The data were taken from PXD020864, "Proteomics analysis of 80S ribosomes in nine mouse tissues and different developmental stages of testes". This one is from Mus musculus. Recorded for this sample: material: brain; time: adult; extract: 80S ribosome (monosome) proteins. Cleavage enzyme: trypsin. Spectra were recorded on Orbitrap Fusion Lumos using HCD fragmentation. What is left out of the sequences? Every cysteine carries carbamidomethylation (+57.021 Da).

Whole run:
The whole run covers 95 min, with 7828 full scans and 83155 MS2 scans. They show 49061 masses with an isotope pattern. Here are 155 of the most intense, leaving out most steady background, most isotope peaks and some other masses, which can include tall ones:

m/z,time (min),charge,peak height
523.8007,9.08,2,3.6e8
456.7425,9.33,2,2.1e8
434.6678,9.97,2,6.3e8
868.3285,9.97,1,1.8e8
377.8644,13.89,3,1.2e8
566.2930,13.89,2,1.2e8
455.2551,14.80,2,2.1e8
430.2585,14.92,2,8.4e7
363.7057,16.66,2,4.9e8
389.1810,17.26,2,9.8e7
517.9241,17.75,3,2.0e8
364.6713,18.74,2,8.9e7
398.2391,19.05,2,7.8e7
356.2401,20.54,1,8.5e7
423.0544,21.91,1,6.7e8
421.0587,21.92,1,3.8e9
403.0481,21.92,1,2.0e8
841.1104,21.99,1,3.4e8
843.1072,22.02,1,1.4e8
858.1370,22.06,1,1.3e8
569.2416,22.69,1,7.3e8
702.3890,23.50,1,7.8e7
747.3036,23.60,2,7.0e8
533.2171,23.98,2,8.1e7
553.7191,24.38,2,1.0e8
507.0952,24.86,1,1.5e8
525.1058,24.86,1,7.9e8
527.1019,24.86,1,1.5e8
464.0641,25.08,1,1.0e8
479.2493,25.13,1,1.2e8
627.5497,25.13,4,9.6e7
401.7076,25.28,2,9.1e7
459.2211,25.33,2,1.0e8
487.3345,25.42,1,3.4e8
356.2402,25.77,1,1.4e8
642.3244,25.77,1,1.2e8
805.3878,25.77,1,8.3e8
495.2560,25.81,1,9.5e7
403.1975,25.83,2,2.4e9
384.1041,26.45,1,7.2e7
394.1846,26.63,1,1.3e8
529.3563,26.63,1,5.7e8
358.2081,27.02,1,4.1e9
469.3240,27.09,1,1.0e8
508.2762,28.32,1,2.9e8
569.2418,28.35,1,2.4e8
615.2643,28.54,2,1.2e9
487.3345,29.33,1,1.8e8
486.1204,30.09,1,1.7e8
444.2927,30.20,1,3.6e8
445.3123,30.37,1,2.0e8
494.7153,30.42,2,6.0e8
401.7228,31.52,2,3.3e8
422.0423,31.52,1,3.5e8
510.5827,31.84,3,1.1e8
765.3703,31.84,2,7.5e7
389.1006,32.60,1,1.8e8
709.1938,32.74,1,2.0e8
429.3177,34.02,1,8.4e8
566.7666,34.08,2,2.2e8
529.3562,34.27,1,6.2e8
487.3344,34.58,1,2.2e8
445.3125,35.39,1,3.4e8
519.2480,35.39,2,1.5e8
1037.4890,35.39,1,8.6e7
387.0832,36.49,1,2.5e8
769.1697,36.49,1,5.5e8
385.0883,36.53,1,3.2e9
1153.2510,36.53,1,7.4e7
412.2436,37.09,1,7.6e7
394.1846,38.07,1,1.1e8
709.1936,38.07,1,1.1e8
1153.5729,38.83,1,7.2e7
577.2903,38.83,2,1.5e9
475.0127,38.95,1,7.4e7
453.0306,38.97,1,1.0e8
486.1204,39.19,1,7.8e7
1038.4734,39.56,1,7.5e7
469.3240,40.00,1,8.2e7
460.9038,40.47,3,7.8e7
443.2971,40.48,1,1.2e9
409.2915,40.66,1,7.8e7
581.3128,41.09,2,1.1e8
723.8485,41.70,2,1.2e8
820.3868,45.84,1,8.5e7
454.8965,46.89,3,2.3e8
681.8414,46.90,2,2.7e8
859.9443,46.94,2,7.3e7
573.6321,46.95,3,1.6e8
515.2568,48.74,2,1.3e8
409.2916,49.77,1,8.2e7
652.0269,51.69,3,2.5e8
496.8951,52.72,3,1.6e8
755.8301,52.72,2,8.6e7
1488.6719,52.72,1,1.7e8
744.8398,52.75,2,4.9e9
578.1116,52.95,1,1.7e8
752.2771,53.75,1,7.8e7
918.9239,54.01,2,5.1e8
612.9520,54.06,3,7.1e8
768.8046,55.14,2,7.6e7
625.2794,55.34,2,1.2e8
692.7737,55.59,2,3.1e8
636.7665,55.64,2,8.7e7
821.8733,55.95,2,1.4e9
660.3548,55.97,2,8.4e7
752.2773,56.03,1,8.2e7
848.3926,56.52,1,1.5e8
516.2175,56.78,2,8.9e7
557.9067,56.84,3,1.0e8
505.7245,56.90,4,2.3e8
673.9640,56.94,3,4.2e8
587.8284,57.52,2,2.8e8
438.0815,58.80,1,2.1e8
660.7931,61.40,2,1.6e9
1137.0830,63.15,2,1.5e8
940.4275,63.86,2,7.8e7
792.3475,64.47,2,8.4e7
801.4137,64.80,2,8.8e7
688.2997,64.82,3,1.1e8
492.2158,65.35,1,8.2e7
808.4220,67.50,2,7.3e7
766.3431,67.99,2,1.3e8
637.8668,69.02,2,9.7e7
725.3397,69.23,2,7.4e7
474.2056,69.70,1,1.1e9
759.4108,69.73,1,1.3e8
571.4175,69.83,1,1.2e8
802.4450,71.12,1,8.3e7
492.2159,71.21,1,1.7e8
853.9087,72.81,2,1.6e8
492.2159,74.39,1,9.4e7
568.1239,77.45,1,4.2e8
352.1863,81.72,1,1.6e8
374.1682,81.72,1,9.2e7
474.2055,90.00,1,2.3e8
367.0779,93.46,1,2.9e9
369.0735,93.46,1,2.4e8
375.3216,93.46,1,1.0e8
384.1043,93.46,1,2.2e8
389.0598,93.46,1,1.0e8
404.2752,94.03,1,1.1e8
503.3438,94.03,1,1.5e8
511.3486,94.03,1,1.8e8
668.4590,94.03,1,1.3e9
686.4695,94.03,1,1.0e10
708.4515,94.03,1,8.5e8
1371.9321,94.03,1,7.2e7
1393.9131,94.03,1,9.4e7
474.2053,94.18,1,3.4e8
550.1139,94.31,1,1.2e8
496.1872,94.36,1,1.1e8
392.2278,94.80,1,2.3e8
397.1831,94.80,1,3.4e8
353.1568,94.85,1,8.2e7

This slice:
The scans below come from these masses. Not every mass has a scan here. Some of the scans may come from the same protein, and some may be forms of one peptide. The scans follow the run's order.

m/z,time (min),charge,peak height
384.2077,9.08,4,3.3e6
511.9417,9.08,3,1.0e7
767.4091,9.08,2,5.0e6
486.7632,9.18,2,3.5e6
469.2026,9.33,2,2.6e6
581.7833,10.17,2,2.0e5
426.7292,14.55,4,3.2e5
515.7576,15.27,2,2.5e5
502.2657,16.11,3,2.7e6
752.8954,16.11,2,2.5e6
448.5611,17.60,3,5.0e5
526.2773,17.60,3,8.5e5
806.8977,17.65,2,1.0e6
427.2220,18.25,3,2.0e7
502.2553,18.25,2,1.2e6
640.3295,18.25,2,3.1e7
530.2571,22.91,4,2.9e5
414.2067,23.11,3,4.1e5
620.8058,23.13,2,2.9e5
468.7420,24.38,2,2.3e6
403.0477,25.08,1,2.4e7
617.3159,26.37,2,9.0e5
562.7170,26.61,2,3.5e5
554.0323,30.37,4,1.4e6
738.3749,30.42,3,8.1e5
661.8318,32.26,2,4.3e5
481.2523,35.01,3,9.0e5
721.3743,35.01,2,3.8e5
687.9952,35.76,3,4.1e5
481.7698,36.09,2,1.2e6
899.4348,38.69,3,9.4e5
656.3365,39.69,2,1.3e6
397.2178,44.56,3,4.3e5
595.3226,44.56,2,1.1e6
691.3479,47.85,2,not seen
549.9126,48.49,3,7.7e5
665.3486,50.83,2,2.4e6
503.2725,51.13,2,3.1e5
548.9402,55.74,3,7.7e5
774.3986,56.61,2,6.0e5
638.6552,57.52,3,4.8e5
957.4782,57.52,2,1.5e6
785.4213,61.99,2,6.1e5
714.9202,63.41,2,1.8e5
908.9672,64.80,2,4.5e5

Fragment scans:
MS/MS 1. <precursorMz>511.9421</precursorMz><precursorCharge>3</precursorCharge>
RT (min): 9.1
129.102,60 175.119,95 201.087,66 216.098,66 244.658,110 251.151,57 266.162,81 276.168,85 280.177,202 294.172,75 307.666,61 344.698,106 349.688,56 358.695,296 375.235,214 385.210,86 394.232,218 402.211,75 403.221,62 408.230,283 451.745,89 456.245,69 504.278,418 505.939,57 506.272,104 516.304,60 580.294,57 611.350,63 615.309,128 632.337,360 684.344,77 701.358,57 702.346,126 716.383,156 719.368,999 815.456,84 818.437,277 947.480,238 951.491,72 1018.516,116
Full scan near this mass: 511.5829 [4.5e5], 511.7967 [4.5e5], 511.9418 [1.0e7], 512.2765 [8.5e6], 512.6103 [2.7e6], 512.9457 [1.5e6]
Top hit: HKHIAEVSQEVTR [firm, 99%]
Protein: Syntaxin-binding protein 1 (Stxbp1, O08599)
Marked peaks: 175.119 -> y1, 201.087 -> int. AE, 216.098 -> int. SQ, 251.151 -> int. HI, 266.162 -> b2, 276.168 -> y2, 294.172 -> b5^2+, 307.666 -> y5-H2O^2+, 349.688 -> b6-H2O^2+, 358.695 -> b6^2+, 375.235 -> y3, 385.210 -> b3-H2O, 403.221 -> b3, 408.230 -> b7^2+, 451.745 -> b8^2+, 504.278 -> y4, 505.939 -> precursor-H2O^3+, 506.272 -> precursor-NH3^3+, 516.304 -> b4, 580.294 -> b10^2+, 615.309 -> y5-NH3, 632.337 -> y5, 701.358 -> y6-H2O, 702.346 -> y6-NH3, 716.383 -> b6, 719.368 -> y6, 815.456 -> b7, 818.437 -> y7, 947.480 -> y8, 1018.516 -> y9

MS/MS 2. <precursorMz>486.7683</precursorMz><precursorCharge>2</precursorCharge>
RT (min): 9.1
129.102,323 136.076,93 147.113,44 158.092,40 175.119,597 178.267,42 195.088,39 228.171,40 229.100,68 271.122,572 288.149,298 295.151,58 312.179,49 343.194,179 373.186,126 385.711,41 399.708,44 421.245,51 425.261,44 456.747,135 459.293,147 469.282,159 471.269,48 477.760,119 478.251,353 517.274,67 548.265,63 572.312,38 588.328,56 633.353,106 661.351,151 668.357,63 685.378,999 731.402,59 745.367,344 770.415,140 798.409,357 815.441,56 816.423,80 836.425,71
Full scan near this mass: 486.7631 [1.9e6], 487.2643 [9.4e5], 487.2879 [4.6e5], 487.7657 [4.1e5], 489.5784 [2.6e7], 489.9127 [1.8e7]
Top hit: MRPYIHR [good, 90%]
Protein: Tenascin-R (Tnr, Q8BYI9)
Marked peaks: 136.076 -> imm Y, 158.092 -> y1-NH3, 175.119 -> y1, 271.122 -> b2-NH3, 288.149 -> b2, 295.151 -> y2-NH3, 312.179 -> y2, 343.194 -> y5^2+, 399.708 -> b6^2+, 421.245 -> y6^2+, 425.261 -> y3, 477.760 -> precursor-H2O^2+, 478.251 -> precursor-NH3^2+, 548.265 -> b4, 588.328 -> y4, 633.353 -> a5, 661.351 -> b5, 668.357 -> y5-NH3, 685.378 -> y5, 770.415 -> a6, 798.409 -> b6

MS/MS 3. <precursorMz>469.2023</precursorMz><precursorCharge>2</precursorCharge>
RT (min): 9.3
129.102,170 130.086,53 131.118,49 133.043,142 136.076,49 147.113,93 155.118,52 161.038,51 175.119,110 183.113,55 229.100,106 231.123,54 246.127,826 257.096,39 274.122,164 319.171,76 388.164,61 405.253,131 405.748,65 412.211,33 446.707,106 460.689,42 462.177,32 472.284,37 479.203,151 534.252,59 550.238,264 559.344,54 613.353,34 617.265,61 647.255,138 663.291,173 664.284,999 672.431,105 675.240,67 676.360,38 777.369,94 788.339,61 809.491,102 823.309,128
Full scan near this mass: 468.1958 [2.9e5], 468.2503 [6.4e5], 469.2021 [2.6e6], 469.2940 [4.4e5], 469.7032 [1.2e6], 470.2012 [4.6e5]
Top hit: CLNACSGR [firm, 99%]
Protein: Tenascin-R (Tnr, Q8BYI9)
Marked peaks: 133.043 -> a1, 175.119 -> y1, 246.127 -> a2, 274.122 -> b2, 319.171 -> y3, 388.164 -> b3, 460.689 -> precursor-NH3^2+, 462.177 -> y4-NH3, 479.203 -> y4, 550.238 -> y5, 647.255 -> y6-NH3, 664.284 -> y6, 777.369 -> y7

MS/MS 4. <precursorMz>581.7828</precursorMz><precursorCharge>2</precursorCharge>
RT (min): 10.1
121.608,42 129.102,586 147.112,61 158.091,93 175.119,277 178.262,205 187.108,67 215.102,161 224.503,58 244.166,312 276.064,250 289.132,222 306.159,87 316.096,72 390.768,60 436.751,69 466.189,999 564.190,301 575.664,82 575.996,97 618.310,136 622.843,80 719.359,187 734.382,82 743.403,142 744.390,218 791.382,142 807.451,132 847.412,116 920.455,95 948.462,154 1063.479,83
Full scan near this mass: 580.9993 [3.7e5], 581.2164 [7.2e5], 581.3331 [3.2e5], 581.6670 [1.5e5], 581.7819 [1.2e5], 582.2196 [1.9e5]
Top hit: VDTGATGSTEPK [firm, 99%]
Protein: G protein-regulated inducer of neurite outgrowth 1 (Gprin1, Q3UNH4)
Marked peaks: 129.102 -> y1-H2O, 147.112 -> y1, 187.108 -> a2, 215.102 -> b2, 244.166 -> y2, 618.310 -> y6, 719.359 -> y7, 847.412 -> y9, 948.462 -> y10, 1063.479 -> y11

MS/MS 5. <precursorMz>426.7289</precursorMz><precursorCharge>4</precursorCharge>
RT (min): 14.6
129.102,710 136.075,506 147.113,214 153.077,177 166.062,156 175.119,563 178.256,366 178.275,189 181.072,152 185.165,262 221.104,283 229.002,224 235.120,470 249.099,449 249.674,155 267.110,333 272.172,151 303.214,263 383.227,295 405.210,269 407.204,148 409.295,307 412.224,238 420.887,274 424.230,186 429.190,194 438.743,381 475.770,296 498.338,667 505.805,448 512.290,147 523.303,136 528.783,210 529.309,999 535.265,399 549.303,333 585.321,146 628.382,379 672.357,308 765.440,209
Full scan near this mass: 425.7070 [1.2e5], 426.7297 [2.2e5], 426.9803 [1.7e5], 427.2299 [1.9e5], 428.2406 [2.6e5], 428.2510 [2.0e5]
Top hit: PHATQLYQHVPEKR [firm, 99%]
Protein: Histone deacetylase 11 (Hdac11, Q91WA3)
Marked peaks: 136.075 -> imm Y, 175.119 -> y1, 235.120 -> b2, 303.214 -> y2, 383.227 -> y6^2+, 405.210 -> int. QLY, 407.204 -> b4, 429.190 -> int. YQH, 438.743 -> y7-NH3^2+, 512.290 -> y4-NH3, 528.783 -> y8^2+, 529.309 -> y4, 535.265 -> b5, 585.321 -> y9^2+, 628.382 -> y5, 765.440 -> y6

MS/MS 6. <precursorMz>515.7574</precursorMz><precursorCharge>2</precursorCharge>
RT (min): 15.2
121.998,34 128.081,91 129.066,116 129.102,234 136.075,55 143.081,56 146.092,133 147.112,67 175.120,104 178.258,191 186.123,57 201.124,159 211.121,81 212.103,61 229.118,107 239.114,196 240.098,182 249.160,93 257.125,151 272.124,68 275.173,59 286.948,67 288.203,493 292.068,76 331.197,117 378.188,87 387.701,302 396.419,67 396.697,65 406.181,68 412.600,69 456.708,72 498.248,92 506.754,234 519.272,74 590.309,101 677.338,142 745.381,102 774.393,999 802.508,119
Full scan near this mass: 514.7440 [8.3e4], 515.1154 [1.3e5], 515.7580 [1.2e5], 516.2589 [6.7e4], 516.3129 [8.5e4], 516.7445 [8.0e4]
Top hit: QQPSALCAR [firm, 99%]
Protein: Centriole, cilia and spindle-associated protein (Ccsap, Q8QZT2)
Marked peaks: 175.120 -> y1, 239.114 -> b2-H2O, 240.098 -> b2-NH3, 257.125 -> b2, 387.701 -> y7^2+, 506.754 -> precursor-H2O^2+, 519.272 -> y4, 590.309 -> y5, 677.338 -> y6, 774.393 -> y7

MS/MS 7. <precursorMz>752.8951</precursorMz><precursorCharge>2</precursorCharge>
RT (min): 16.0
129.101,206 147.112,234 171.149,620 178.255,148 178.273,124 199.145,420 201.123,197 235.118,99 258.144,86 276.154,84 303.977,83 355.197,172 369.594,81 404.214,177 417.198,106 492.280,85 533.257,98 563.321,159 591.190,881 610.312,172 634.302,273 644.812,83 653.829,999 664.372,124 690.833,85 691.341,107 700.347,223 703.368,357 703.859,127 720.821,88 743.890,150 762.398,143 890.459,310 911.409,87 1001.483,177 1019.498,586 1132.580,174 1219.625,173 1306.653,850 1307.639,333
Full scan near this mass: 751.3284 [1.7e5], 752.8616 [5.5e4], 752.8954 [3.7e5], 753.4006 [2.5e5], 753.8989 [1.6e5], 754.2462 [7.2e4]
Top hit: VVSSIEQKTEGAEK [firm, 99%]
Protein: 14-3-3 protein zeta/delta (Ywhaz, P63101)
Marked peaks: 129.101 -> y1-H2O, 147.112 -> y1, 171.149 -> a2, 199.145 -> b2, 201.123 -> int. SI, 258.144 -> y2-H2O, 276.154 -> y2, 355.197 -> b4-H2O, 404.214 -> y4, 417.198 -> int. SSIE, 533.257 -> y5, 610.312 -> y11^2+, 634.302 -> y6, 644.812 -> y12-H2O^2+, 653.829 -> y12^2+, 703.368 -> y13^2+, 743.890 -> precursor-H2O^2+, 762.398 -> y7, 890.459 -> y8, 1001.483 -> y9-H2O, 1019.498 -> y9, 1132.580 -> y10, 1219.625 -> y11, 1306.653 -> y12

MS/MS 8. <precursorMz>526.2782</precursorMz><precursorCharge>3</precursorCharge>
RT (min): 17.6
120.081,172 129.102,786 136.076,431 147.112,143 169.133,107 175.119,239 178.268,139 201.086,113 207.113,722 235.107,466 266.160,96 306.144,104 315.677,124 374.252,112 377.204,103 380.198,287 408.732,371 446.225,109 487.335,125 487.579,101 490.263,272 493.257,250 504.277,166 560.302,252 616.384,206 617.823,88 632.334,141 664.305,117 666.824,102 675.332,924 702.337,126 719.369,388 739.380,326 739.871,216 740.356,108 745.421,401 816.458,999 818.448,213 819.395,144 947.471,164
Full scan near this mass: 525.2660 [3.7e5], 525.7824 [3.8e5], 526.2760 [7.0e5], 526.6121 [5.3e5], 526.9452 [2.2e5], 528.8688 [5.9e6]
Top hit: [+43.0058]-HKHIAEVSQEVTR [speculative, 35%]; or HK[+43.0058]HIAEVSQEVTR [speculative, 25%]
Protein: Syntaxin-binding protein 1 (Stxbp1, O08599), if the peptide is right
Marked peaks for the first candidate: 175.119 -> y1, 315.677 -> b5^2+, 380.198 -> b6^2+, 446.225 -> b3, 504.277 -> y4, 632.334 -> y5, 702.337 -> y6-NH3, 719.369 -> y6, 947.471 -> y8

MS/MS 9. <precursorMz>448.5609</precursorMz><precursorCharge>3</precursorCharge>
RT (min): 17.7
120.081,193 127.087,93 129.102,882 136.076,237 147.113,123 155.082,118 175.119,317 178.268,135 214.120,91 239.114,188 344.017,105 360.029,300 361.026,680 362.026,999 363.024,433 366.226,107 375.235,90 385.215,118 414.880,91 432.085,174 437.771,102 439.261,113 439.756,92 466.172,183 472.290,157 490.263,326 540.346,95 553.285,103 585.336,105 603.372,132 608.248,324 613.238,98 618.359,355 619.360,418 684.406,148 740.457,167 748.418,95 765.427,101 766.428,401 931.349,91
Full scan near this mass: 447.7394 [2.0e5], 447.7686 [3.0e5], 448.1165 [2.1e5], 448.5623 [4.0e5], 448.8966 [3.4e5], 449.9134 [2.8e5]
Top hit: THMQDLKDVTR [firm, 99%]
Protein: Septin-4 (Septin4, P28661)
Marked peaks: 175.119 -> y1, 239.114 -> b2, 366.226 -> y6^2+, 375.235 -> y3, 414.880 -> y10^3+, 490.263 -> y4, 553.285 -> y9^2+, 613.238 -> b5, 618.359 -> y5

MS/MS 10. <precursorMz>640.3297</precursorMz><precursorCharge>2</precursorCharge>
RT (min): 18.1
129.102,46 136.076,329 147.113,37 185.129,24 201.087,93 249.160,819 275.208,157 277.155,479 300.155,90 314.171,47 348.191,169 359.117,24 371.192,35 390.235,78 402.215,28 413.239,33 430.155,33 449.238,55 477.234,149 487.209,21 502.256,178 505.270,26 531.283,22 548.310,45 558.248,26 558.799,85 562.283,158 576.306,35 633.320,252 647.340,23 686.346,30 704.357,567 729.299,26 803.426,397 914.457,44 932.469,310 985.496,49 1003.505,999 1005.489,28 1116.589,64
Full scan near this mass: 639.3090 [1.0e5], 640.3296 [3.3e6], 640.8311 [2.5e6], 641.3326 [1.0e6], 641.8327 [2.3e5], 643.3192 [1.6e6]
Top hit: YLAEVAAGDDKK [firm, 99%]
Protein: 14-3-3 protein zeta/delta (Ywhaz, P63101)
Marked peaks: 129.102 -> y1-H2O, 136.076 -> imm Y, 147.113 -> y1, 185.129 -> int. LA, 201.087 -> int. AE, 249.160 -> a2, 275.208 -> y2, 277.155 -> b2, 300.155 -> int. AEV, 314.171 -> int. LAE, 348.191 -> b3, 359.117 -> int. AGDD, 371.192 -> int. AEVA, 390.235 -> y3, 402.215 -> y8^2+, 413.239 -> int. LAEV, 449.238 -> a4, 477.234 -> b4, 502.256 -> y10^2+, 548.310 -> a5, 558.799 -> y11^2+, 562.283 -> y5, 576.306 -> b5, 633.320 -> y6, 647.340 -> b6, 686.346 -> y7-H2O, 704.357 -> y7, 803.426 -> y8, 914.457 -> y9-H2O, 932.469 -> y9, 985.496 -> y10-H2O, 1003.505 -> y10, 1116.589 -> y11

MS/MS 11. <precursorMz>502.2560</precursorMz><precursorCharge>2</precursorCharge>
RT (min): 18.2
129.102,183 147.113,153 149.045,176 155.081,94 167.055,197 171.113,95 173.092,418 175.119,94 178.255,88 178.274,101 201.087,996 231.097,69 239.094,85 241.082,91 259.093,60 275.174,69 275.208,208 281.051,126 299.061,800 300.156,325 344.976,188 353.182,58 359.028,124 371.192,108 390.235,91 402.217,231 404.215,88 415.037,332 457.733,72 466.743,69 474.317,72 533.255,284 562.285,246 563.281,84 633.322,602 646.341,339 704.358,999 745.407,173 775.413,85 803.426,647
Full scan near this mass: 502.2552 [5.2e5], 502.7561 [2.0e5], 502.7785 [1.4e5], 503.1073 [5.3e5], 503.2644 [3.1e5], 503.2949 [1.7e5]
Relative to scan 10, this peptide measures about 276.15 Da lighter. The two peak together, so the shorter may have broken off the longer in the ion source. Shared peaks include that scan's y1, y2, y3, y5, y6, y7, y8 and y8^2+. Moved by the same mass: that scan's b4 to 201.087 (b2 here), b5 to 300.156 (b3 here), b6 to 371.192 (b4 here).
Top hit: AEVAAGDDKK [firm, 99%]
Protein: 14-3-3 protein zeta/delta (Ywhaz, P63101)
Marked peaks: 129.102 -> y1-H2O, 147.113 -> y1, 171.113 -> int. VA, 173.092 -> a2, 201.087 -> b2, 275.208 -> y2, 300.156 -> b3, 353.182 -> b4-H2O, 371.192 -> b4, 390.235 -> y3, 402.217 -> y8^2+, 457.733 -> y9-H2O^2+, 466.743 -> y9^2+, 562.285 -> y5, 633.322 -> y6, 704.358 -> y7, 803.426 -> y8

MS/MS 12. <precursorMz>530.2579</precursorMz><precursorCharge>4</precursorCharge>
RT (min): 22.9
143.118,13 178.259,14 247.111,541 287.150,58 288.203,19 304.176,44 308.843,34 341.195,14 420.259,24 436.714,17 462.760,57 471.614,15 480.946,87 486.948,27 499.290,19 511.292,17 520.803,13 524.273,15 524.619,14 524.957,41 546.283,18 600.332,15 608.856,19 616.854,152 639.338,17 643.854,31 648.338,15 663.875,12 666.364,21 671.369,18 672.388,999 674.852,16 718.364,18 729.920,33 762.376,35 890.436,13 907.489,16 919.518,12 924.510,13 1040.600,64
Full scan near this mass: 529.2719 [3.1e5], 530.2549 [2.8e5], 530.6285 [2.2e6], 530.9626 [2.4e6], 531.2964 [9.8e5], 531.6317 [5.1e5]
Top hit: THNVCASASVHEIHESALR [good, 90%]
Protein: Centriole, cilia and spindle-associated protein (Ccsap, Q8QZT2)
Marked peaks: 288.203 -> y2, 546.283 -> y9^2+, 639.338 -> y11^2+, 674.852 -> y12^2+, 718.364 -> y13^2+

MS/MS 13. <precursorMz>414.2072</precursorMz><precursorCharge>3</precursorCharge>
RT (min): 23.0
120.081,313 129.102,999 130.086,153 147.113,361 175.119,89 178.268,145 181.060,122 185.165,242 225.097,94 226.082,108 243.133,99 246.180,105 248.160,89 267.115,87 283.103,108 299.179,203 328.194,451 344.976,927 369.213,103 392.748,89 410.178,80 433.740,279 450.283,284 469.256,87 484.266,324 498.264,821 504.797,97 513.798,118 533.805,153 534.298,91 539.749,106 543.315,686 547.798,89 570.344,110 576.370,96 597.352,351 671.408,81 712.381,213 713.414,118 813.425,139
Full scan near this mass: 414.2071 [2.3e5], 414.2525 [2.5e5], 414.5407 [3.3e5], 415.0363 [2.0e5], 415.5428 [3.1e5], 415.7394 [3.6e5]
Top hit: QNGQTDFFRK [firm, 99%]
Protein: Tenascin-R (Tnr, Q8BYI9)
Marked peaks: 120.081 -> imm F, 129.102 -> y1-H2O, 130.086 -> y1-NH3, 147.113 -> y1, 225.097 -> b2-H2O, 226.082 -> b2-NH3, 283.103 -> b3-NH3, 299.179 -> y4^2+, 410.178 -> b4-H2O, 450.283 -> y3, 597.352 -> y4, 712.381 -> y5, 813.425 -> y6

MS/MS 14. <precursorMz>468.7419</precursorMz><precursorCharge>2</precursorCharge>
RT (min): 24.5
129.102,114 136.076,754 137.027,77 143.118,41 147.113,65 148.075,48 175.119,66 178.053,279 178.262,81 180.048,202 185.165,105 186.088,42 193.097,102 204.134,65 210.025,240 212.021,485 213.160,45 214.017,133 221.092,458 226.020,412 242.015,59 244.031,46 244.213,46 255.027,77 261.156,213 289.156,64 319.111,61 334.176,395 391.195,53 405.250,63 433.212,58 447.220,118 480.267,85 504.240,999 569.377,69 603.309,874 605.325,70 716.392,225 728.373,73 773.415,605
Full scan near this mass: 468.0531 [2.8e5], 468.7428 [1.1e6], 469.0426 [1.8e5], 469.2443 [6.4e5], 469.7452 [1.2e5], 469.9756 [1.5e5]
Top hit: YGLVGGEGGK [firm, 99%]
Protein: Tenascin-R (Tnr, Q8BYI9)
Marked peaks: 129.102 -> y1-H2O, 136.076 -> imm Y, 147.113 -> y1, 185.165 -> int. LV-CO, 193.097 -> a2, 204.134 -> y2, 213.160 -> int. LV, 221.092 -> b2, 261.156 -> y3, 334.176 -> b3, 447.220 -> y5, 504.240 -> y6, 603.309 -> y7, 716.392 -> y8, 773.415 -> y9

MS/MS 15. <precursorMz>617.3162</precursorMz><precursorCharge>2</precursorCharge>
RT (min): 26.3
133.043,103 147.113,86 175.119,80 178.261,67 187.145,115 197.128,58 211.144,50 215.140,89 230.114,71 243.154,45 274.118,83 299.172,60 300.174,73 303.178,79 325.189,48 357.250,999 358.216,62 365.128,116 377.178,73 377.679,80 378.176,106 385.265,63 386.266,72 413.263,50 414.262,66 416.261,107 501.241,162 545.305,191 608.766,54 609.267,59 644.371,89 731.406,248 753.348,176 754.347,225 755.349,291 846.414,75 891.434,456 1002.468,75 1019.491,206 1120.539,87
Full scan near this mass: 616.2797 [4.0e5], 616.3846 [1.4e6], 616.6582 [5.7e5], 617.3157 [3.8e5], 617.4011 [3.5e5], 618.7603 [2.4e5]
Top hit: ITQCSVEIQR [firm, 99%]
Protein: Syntaxin-7 (Stx7, O70439)
Marked peaks: 133.043 -> imm C(cam), 175.119 -> y1, 187.145 -> a2, 197.128 -> b2-H2O, 215.140 -> b2, 303.178 -> y2, 325.189 -> b3-H2O, 416.261 -> y3, 501.241 -> y8-H2O^2+, 545.305 -> y4, 644.371 -> y5, 731.406 -> y6, 891.434 -> y7, 1002.468 -> y8-NH3, 1019.491 -> y8, 1120.539 -> y9

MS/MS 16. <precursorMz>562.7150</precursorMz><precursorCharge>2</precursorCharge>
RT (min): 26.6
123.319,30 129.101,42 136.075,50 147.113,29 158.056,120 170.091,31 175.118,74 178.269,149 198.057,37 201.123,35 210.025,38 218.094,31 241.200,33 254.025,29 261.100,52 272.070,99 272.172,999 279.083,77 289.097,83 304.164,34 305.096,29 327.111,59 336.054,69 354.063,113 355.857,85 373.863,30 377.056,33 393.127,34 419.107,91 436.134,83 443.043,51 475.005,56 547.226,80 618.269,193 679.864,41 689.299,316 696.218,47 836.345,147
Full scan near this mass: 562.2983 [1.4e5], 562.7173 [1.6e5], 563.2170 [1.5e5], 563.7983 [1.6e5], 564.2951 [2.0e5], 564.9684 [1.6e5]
Top hit: [+43.0058]-NMM[+15.9949]AACDPR [fair, 75%]
Protein: Tubulin beta-2A chain (Tubb2a, Q7TMM9) (or a close relative), if the peptide is right
Marked peaks: 158.056 -> b1, 175.118 -> y1, 261.100 -> a2, 272.070 -> b2-NH3, 272.172 -> y2, 279.083 -> int. MM[+15.9949], 289.097 -> b2, 419.107 -> b3-NH3, 436.134 -> b3, 547.226 -> y4, 618.269 -> y5, 689.299 -> y6, 836.345 -> y7

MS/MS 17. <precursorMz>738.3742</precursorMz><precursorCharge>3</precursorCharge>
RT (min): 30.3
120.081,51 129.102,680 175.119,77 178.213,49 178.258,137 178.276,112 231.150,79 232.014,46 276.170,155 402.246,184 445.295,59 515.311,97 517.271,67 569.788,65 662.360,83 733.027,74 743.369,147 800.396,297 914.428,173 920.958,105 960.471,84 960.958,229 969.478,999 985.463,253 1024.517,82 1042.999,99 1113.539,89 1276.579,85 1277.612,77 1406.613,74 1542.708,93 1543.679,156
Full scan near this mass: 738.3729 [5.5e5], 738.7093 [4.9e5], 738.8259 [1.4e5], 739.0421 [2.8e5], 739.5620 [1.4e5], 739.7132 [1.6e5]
Top hit: KFPGIKHEYQANGPEDLNR [firm, 99%]
Protein: Destrin (Dstn, Q9R0P5)
Marked peaks: 120.081 -> imm F, 175.119 -> y1, 276.170 -> b2, 402.246 -> y3, 517.271 -> y4, 662.360 -> int. PGIKHE, 743.369 -> y6, 800.396 -> y7, 914.428 -> y8, 920.958 -> y16^2+, 960.471 -> y17-H2O^2+, 960.958 -> y17-NH3^2+, 969.478 -> y17^2+, 985.463 -> y9, 1042.999 -> y18^2+, 1113.539 -> y10, 1276.579 -> y11, 1542.708 -> y13

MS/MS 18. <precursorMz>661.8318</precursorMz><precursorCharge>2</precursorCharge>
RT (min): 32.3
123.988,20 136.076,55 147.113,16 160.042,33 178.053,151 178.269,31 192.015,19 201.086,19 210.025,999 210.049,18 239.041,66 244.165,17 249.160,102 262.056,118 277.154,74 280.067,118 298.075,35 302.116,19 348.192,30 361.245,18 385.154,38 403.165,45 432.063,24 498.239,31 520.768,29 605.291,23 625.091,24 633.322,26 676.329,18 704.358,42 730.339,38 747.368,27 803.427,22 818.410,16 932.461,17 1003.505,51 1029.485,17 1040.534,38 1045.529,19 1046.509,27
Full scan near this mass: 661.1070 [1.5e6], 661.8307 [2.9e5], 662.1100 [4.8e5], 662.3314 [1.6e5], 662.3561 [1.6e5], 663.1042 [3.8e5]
Relative to scan 10, this peptide measures about 43.00 Da heavier. Recurring here: scan 10's b2, b3 and y1. Moved by the same mass: that scan's y5 to 605.291, y6 to 676.329, y7 to 747.368, y10 to 1046.509.
Top hit: YLAEVAAGDDK[+43.0058]K [tentative, 60%]; or [+43.0058]-YLAEVAAGDDKK [speculative, 10%]
Protein: 14-3-3 protein zeta/delta (Ywhaz, P63101), if the peptide is right
Marked peaks for the first candidate: 136.076 -> imm Y, 147.113 -> y1, 249.160 -> a2, 277.154 -> b2, 348.192 -> b3, 605.291 -> y5, 676.329 -> y6, 730.339 -> y7-NH3, 747.368 -> y7, 1029.485 -> y10-NH3, 1046.509 -> y10

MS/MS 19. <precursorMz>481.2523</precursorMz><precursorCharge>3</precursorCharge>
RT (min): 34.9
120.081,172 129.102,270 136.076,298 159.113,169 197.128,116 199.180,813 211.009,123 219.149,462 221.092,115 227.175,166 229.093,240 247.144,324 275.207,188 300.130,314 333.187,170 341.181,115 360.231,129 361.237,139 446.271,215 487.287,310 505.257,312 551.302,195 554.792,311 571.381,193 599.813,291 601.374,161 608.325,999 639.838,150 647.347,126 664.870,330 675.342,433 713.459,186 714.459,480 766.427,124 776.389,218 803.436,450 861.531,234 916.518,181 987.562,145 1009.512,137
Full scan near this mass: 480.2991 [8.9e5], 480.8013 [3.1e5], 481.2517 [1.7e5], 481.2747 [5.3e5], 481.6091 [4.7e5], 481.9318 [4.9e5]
Compared with scan 14, this peptide measures about 505.27 Da heavier. Recurring here: that scan's b2. Shifted by that mass: that scan's y3 to 766.427 (y7 here), y6 to 1009.512 (y10 here).
Top hit: YGLVGGEGGKTTFR [good, 90%]
Protein: Tenascin-R (Tnr, Q8BYI9)
Marked peaks: 120.081 -> imm F, 136.076 -> imm Y, 221.092 -> b2, 505.257 -> y10^2+, 554.792 -> y11^2+, 639.838 -> y13^2+, 766.427 -> y7, 1009.512 -> y10
Likely also present: LINNAIKNDLASR (3+, m/z 481.27): 227.175 -> b2, 333.187 -> y3, 446.271 -> y4, 675.342 -> y6, 803.436 -> y7, 916.518 -> y8, 987.562 -> y9

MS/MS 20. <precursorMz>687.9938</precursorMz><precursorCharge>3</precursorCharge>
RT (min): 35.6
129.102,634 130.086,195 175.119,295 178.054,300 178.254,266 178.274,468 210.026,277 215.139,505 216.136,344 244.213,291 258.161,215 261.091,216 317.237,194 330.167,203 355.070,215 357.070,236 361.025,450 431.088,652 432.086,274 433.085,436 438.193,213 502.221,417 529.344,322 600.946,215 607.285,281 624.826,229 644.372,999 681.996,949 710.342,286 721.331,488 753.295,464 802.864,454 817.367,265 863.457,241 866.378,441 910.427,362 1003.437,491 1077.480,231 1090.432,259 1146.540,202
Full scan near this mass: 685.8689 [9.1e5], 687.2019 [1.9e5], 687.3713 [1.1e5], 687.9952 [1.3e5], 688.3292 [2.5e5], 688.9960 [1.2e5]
Top hit: ELSKYSTHLHLAEDCMK [good, 90%]
Protein: Syntaxin-binding protein 1 (Stxbp1, O08599)
Marked peaks: 129.102 -> y1-H2O, 130.086 -> y1-NH3, 215.139 -> a2, 330.167 -> b3, 502.221 -> y8^2+, 607.285 -> y15^3+, 681.996 -> precursor-H2O^3+, 721.331 -> y12^2+, 753.295 -> y6, 802.864 -> y13^2+, 866.378 -> y7, 910.427 -> y15^2+, 1003.437 -> y8

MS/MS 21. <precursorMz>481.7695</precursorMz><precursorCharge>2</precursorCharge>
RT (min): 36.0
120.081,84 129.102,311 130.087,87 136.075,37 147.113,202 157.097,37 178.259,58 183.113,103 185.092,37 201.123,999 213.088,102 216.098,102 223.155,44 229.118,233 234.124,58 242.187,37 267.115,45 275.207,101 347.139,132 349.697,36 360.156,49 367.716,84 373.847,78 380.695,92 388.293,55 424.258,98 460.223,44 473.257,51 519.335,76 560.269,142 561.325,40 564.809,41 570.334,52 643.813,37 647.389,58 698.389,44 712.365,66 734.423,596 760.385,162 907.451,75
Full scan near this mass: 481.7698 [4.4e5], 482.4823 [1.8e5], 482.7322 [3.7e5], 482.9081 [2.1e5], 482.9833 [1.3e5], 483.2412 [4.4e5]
Top hit: DLSQMLKK [firm, 99%]
Protein: Syntaxin-binding protein 1 (Stxbp1, O08599)
Marked peaks: 129.102 -> y1-H2O, 130.087 -> y1-NH3, 147.113 -> y1, 201.123 -> a2, 216.098 -> int. SQ, 229.118 -> b2, 242.187 -> int. LK, 275.207 -> y2, 347.139 -> int. SQM, 367.716 -> y6^2+, 388.293 -> y3, 424.258 -> y7^2+, 460.223 -> int. LSQM, 473.257 -> precursor-NH3^2+, 519.335 -> y4, 647.389 -> y5, 734.423 -> y6

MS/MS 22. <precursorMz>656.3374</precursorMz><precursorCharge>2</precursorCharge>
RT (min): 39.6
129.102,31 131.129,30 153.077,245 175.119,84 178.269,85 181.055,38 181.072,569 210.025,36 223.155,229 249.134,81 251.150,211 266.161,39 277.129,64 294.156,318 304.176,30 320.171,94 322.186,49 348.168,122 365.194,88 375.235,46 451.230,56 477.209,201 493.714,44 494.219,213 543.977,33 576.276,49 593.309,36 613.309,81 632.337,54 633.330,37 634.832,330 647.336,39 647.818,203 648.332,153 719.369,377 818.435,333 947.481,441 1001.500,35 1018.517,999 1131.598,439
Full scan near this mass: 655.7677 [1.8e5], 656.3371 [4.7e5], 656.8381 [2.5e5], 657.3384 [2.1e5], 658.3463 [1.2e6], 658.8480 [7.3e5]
Compared with scan 1, the neutral mass is about 222.14 Da lighter. The peaks in common include that scan's y1, y3, y5, y6, y7, y8 and y9. Shifted by that mass: that scan's b3 to 181.072 (b1 here), b4 to 294.156 (b2 here), b7 to 593.309 (b5 here).
Top hit: [+43.0058]-HIAEVSQEVTR [good, 90%]
Protein: Syntaxin-binding protein 1 (Stxbp1, O08599)
Marked peaks: 153.077 -> a1, 175.119 -> y1, 181.072 -> b1, 266.161 -> a2, 294.156 -> b2, 365.194 -> b3, 375.235 -> y3, 593.309 -> b5, 632.337 -> y5, 647.336 -> precursor-H2O^2+, 647.818 -> precursor-NH3^2+, 719.369 -> y6, 818.435 -> y7, 947.481 -> y8, 1001.500 -> y9-NH3, 1018.517 -> y9, 1131.598 -> y10

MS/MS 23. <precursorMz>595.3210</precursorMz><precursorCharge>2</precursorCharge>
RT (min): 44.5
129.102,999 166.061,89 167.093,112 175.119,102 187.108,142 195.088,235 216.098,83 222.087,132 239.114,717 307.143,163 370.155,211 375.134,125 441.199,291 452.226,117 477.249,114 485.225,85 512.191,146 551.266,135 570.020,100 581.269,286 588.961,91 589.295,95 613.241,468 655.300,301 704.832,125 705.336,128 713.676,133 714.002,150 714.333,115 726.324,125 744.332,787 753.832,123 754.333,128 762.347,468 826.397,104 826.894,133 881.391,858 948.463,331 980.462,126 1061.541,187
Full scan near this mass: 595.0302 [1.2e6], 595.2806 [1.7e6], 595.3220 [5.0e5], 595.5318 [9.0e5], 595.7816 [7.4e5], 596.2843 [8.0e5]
Top hit: KLGEWVGLCK [good, 90%]
Protein: Small ribosomal subunit protein eS12 (Rps12, P63323)
Marked peaks: 129.102 -> y1-H2O, 307.143 -> y2, 477.249 -> y4, 948.463 -> y8, 1061.541 -> y9

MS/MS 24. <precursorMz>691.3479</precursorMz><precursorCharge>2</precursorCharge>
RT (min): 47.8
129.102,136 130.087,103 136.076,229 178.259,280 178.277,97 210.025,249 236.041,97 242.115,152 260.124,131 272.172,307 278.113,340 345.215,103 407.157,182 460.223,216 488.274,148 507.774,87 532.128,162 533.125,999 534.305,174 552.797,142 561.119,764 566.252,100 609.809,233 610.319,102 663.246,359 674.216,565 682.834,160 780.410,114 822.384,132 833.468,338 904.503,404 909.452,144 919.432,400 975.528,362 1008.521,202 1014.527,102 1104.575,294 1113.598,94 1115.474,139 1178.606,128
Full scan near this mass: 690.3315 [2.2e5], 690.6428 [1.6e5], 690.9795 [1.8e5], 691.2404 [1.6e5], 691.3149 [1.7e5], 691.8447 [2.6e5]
Top hit: YNEAAGNKYVPR [firm, 99%]
Protein: Tubulin beta-2A chain (Tubb2a, Q7TMM9)
Marked peaks: 136.076 -> imm Y, 272.172 -> y2, 278.113 -> b2, 407.157 -> b3, 488.274 -> y9^2+, 534.305 -> y4, 552.797 -> y10^2+, 609.809 -> y11^2+, 682.834 -> precursor-NH3^2+, 833.468 -> y7, 904.503 -> y8, 975.528 -> y9, 1104.575 -> y10

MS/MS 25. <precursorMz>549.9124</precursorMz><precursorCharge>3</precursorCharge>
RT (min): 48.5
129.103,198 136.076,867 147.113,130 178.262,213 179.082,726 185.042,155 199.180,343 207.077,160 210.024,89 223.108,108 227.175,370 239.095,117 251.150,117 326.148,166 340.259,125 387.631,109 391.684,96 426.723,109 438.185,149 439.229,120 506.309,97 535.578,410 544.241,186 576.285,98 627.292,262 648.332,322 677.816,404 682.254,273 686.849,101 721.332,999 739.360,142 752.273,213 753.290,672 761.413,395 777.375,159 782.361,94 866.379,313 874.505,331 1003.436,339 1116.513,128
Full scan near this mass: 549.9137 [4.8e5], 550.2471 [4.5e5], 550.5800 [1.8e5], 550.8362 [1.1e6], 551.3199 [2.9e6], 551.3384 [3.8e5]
Relative to scan 20, the neutral mass is about 414.24 Da lighter. Recurring here: that scan's y6, y7, y8 and y12^2+.
Top hit: [+43.0058]-YSTHLHLAEDCMK [fair, 75%]
Protein: Syntaxin-binding protein 1 (Stxbp1, O08599), if the peptide is right
Marked peaks: 129.103 -> y1-H2O, 136.076 -> imm Y, 147.113 -> y1, 179.082 -> a1, 207.077 -> b1, 251.150 -> int. HL, 326.148 -> int. STH, 391.684 -> b6^2+, 438.185 -> y3, 439.229 -> int. STHL, 544.241 -> precursor-NH3^3+, 627.292 -> y10^2+, 677.816 -> y11^2+, 682.254 -> y5, 721.332 -> y12^2+, 753.290 -> y6, 782.361 -> b6, 866.379 -> y7, 1003.436 -> y8, 1116.513 -> y9

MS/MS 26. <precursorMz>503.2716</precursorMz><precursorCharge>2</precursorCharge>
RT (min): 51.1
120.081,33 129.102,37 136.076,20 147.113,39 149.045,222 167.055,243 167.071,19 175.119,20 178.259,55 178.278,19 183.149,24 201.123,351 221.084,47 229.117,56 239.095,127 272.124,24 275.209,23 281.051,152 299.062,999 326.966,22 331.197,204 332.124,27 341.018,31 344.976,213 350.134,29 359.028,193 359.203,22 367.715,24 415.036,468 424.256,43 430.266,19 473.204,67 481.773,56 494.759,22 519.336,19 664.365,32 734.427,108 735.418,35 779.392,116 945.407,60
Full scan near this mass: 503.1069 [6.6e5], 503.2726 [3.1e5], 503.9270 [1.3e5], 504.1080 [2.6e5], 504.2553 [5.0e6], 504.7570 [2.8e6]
Top hit: [+43.0058]-DLSQMLKK [tentative, 40%]
Protein: Syntaxin-binding protein 1 (Stxbp1, O08599), if the peptide is right
Marked peaks: 129.102 -> y1-H2O, 147.113 -> y1, 272.124 -> b2, 275.209 -> y2, 359.203 -> y6-NH3^2+, 367.715 -> y6^2+, 424.256 -> y7^2+, 494.759 -> precursor-NH3^2+, 519.336 -> y4, 734.427 -> y6

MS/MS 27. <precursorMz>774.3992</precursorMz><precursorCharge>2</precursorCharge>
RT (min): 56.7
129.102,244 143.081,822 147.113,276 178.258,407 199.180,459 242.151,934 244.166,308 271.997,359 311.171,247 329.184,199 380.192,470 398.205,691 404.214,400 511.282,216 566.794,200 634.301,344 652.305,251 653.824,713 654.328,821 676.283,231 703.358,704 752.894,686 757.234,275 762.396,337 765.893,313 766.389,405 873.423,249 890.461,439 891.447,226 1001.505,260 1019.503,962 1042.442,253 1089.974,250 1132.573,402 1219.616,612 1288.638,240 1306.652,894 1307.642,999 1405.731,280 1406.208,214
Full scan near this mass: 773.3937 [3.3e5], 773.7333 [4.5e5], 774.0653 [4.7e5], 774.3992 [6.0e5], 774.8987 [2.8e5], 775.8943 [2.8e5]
Compared with scan 7, the neutral mass is about 43.01 Da heavier. Recurring here: that scan's y7, y8, y9, y10, y11, y12, y12^2+ and y13^2+. Shifted by that mass: that scan's b2 to 242.151.
Top hit: [+43.0058]-VVSSIEQKTEGAEK [good, 90%]
Protein: 14-3-3 protein zeta/delta (Ywhaz, P63101)
Marked peaks: 129.102 -> y1-H2O, 143.081 -> b1, 147.113 -> y1, 242.151 -> b2, 311.171 -> b3-H2O, 329.184 -> b3, 398.205 -> b4-H2O, 404.214 -> y4, 511.282 -> b5-H2O, 566.794 -> y10^2+, 634.301 -> y6, 653.824 -> y12^2+, 654.328 -> y12^2+ 13C, 703.358 -> y13^2+, 762.396 -> y7, 765.893 -> precursor-NH3^2+, 766.389 -> precursor-NH3^2+ 13C, 873.423 -> y8-NH3, 890.461 -> y8, 1001.505 -> y9-H2O, 1019.503 -> y9, 1132.573 -> y10, 1219.616 -> y11, 1288.638 -> y12-H2O, 1306.652 -> y12, 1405.731 -> y13

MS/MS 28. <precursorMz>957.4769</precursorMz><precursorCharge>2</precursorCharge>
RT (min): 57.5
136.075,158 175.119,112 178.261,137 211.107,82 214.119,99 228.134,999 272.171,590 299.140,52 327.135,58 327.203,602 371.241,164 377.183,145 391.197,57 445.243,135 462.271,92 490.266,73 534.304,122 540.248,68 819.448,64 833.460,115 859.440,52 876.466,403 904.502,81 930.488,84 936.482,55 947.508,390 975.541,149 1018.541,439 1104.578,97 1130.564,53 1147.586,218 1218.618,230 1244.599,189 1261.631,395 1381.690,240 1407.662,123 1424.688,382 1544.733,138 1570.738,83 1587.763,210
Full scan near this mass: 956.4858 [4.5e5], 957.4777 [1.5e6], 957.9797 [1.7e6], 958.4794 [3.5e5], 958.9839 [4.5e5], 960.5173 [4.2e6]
Top hit: INVYYNEAAGNK[+43.0058]YVPR [good, 90%]
Protein: Tubulin beta-2A chain (Tubb2a, Q7TMM9)
Marked peaks: 136.075 -> imm Y, 175.119 -> y1, 211.107 -> b2-NH3, 214.119 -> int. NV, 228.134 -> b2, 272.171 -> y2, 299.140 -> int. YY-CO, 327.135 -> int. YY, 327.203 -> b3, 371.241 -> y3, 377.183 -> int. NVY, 462.271 -> a4, 490.266 -> b4, 534.304 -> y4, 540.248 -> int. NVYY, 819.448 -> y6, 859.440 -> y7-NH3, 876.466 -> y7, 930.488 -> y8-NH3, 947.508 -> y8, 1018.541 -> y9, 1130.564 -> y10-NH3, 1147.586 -> y10, 1244.599 -> y11-NH3, 1261.631 -> y11, 1407.662 -> y12-NH3, 1424.688 -> y12, 1570.738 -> y13-NH3, 1587.763 -> y13

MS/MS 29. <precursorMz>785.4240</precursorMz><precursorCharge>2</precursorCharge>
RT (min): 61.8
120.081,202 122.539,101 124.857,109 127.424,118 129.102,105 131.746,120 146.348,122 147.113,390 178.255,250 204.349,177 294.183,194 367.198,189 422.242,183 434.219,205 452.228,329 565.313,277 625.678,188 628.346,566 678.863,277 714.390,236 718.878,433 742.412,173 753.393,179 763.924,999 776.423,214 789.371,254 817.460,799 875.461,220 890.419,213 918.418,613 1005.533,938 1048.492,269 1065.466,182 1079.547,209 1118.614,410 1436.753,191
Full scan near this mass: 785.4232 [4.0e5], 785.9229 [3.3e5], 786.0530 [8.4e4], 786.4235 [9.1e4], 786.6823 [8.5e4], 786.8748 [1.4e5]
Top hit: [+43.0058]-VATHLSTPQGLQFK [good, 85%]
Protein: Tenascin-R (Tnr, Q8BYI9)
Marked peaks: 120.081 -> imm F, 129.102 -> y1-H2O, 147.113 -> y1, 294.183 -> y2, 422.242 -> y3, 434.219 -> b4-H2O, 452.228 -> b4, 565.313 -> b5, 628.346 -> y11^2+, 678.863 -> y12^2+, 714.390 -> y13^2+, 753.393 -> b7, 776.423 -> precursor-H2O^2+, 817.460 -> y7, 1005.533 -> y9, 1118.614 -> y10

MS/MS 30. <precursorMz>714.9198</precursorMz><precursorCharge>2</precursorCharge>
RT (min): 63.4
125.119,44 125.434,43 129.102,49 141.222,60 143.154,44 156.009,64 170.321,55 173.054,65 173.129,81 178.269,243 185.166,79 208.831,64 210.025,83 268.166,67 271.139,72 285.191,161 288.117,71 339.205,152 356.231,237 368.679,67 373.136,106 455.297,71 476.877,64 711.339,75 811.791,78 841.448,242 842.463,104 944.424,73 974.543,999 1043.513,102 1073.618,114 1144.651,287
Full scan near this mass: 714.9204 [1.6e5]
Top hit: [+43.0058]-IKAVPQLQGYLR [speculative, 25%]; or IK[+43.0058]AVPQLQGYLR [speculative, 10%]
Protein: Large ribosomal subunit protein eL6 (Rpl6, P47911), if the peptide is right
Marked peaks for the first candidate: 129.102 -> a1, 268.166 -> b2-NH3, 285.191 -> b2, 339.205 -> b3-NH3, 356.231 -> b3, 455.297 -> b4, 974.543 -> y8, 1073.618 -> y9, 1144.651 -> y10

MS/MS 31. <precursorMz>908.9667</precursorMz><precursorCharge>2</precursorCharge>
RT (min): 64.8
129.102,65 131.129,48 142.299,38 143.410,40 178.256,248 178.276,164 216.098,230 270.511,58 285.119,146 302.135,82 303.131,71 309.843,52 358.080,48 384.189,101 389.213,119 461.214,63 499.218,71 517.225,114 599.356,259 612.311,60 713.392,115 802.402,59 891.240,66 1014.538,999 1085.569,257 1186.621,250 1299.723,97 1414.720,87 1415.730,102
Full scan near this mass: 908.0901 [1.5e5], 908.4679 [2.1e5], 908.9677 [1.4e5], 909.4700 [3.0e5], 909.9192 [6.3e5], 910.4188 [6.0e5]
Top hit: unknown
Part of the spectrum fits: SQSVDITAPGFNPLGGAGK (2+, m/z 908.47): 216.098 -> b2, 303.131 -> b3, 389.213 -> y5, 517.225 -> b5, 713.392 -> y8, 1014.538 -> y11, 1085.569 -> y12, 1186.621 -> y13

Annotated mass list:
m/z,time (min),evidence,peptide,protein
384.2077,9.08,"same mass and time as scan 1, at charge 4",HKHIAEVSQEVTR,Stxbp1
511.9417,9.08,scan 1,HKHIAEVSQEVTR,Stxbp1
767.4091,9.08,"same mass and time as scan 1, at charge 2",HKHIAEVSQEVTR,Stxbp1
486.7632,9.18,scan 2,MRPYIHR,Tnr
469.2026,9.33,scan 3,CLNACSGR,Tnr
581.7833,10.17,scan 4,VDTGATGSTEPK,Gprin1
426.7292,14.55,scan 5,PHATQLYQHVPEKR,Hdac11
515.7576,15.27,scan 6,QQPSALCAR,Ccsap
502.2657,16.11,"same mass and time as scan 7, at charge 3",VVSSIEQKTEGAEK,Ywhaz
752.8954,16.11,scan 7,VVSSIEQKTEGAEK,Ywhaz
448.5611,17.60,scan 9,THMQDLKDVTR,Septin4
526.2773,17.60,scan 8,[+43.0058]-HKHIAEVSQEVTR (only a guess),"Stxbp1, if the peptide is right"
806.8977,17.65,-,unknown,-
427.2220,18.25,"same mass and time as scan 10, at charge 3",YLAEVAAGDDKK,Ywhaz
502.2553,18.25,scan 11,AEVAAGDDKK,Ywhaz
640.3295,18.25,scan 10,YLAEVAAGDDKK,Ywhaz
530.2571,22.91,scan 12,THNVCASASVHEIHESALR,Ccsap
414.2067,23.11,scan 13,QNGQTDFFRK,Tnr
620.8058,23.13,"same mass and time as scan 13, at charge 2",QNGQTDFFRK,Tnr
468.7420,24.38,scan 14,YGLVGGEGGK,Tnr
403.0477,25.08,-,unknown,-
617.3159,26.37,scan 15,ITQCSVEIQR,Stx7
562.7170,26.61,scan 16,[+43.0058]-NMM[+15.9949]AACDPR (uncertain),"Tubb2a (or a close relative), if the peptide is right"
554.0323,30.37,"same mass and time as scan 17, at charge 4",KFPGIKHEYQANGPEDLNR,Dstn
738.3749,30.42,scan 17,KFPGIKHEYQANGPEDLNR,Dstn
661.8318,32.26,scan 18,YLAEVAAGDDK[+43.0058]K (uncertain),"Ywhaz, if the peptide is right"
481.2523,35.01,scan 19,YGLVGGEGGKTTFR,Tnr
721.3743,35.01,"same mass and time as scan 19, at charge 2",YGLVGGEGGKTTFR,Tnr
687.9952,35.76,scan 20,ELSKYSTHLHLAEDCMK,Stxbp1
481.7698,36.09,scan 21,DLSQMLKK,Stxbp1
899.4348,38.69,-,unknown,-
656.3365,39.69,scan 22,[+43.0058]-HIAEVSQEVTR,Stxbp1
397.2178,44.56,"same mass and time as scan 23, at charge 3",KLGEWVGLCK,Rps12
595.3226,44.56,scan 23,KLGEWVGLCK,Rps12
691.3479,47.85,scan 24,YNEAAGNKYVPR,Tubb2a
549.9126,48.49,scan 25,[+43.0058]-YSTHLHLAEDCMK (uncertain),"Stxbp1, if the peptide is right"
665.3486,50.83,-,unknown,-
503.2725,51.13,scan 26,[+43.0058]-DLSQMLKK (only a guess),"Stxbp1, if the peptide is right"
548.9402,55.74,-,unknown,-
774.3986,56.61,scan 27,[+43.0058]-VVSSIEQKTEGAEK,Ywhaz
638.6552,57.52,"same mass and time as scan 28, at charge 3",INVYYNEAAGNK[+43.0058]YVPR,Tubb2a
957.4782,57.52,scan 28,INVYYNEAAGNK[+43.0058]YVPR,Tubb2a
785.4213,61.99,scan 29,[+43.0058]-VATHLSTPQGLQFK,Tnr
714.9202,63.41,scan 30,[+43.0058]-IKAVPQLQGYLR (only a guess),"Rpl6, if the peptide is right"
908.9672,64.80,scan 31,unknown,-

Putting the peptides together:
- Scans 1, 20, 21 and 22: 4 peptides of Syntaxin-binding protein 1 (Stxbp1, O08599). These scans cover residues 293-305, 326-333 and 340-356 of its 594 residues. Scans 8, 25 and 26 may belong here too.
- Scans 2, 3, 13, 14, 19 and 29: 6 peptides of Tenascin-R (Tnr, Q8BYI9). These scans cover residues 297-304, 411-424, 538-551, 1184-1193 and 1340-1346 of its 1358 residues.
- Scans 6 and 12: 2 peptides of Centriole, cilia and spindle-associated protein (Ccsap, Q8QZT2). These scans cover residues 135-143 and 183-201 of its 252 residues.
- Scans 7, 10, 11 and 27: 3 peptides of 14-3-3 protein zeta/delta (Ywhaz, P63101). These scans cover residues 61-74 and 128-139 of its 245 residues. Scan 18 may belong here too.
- Scans 24 and 28: 2 peptides of Tubulin beta-2A chain (Tubb2a, Q7TMM9). These scans cover residues 47-62 of its 445 residues. Scan 16 may belong here too.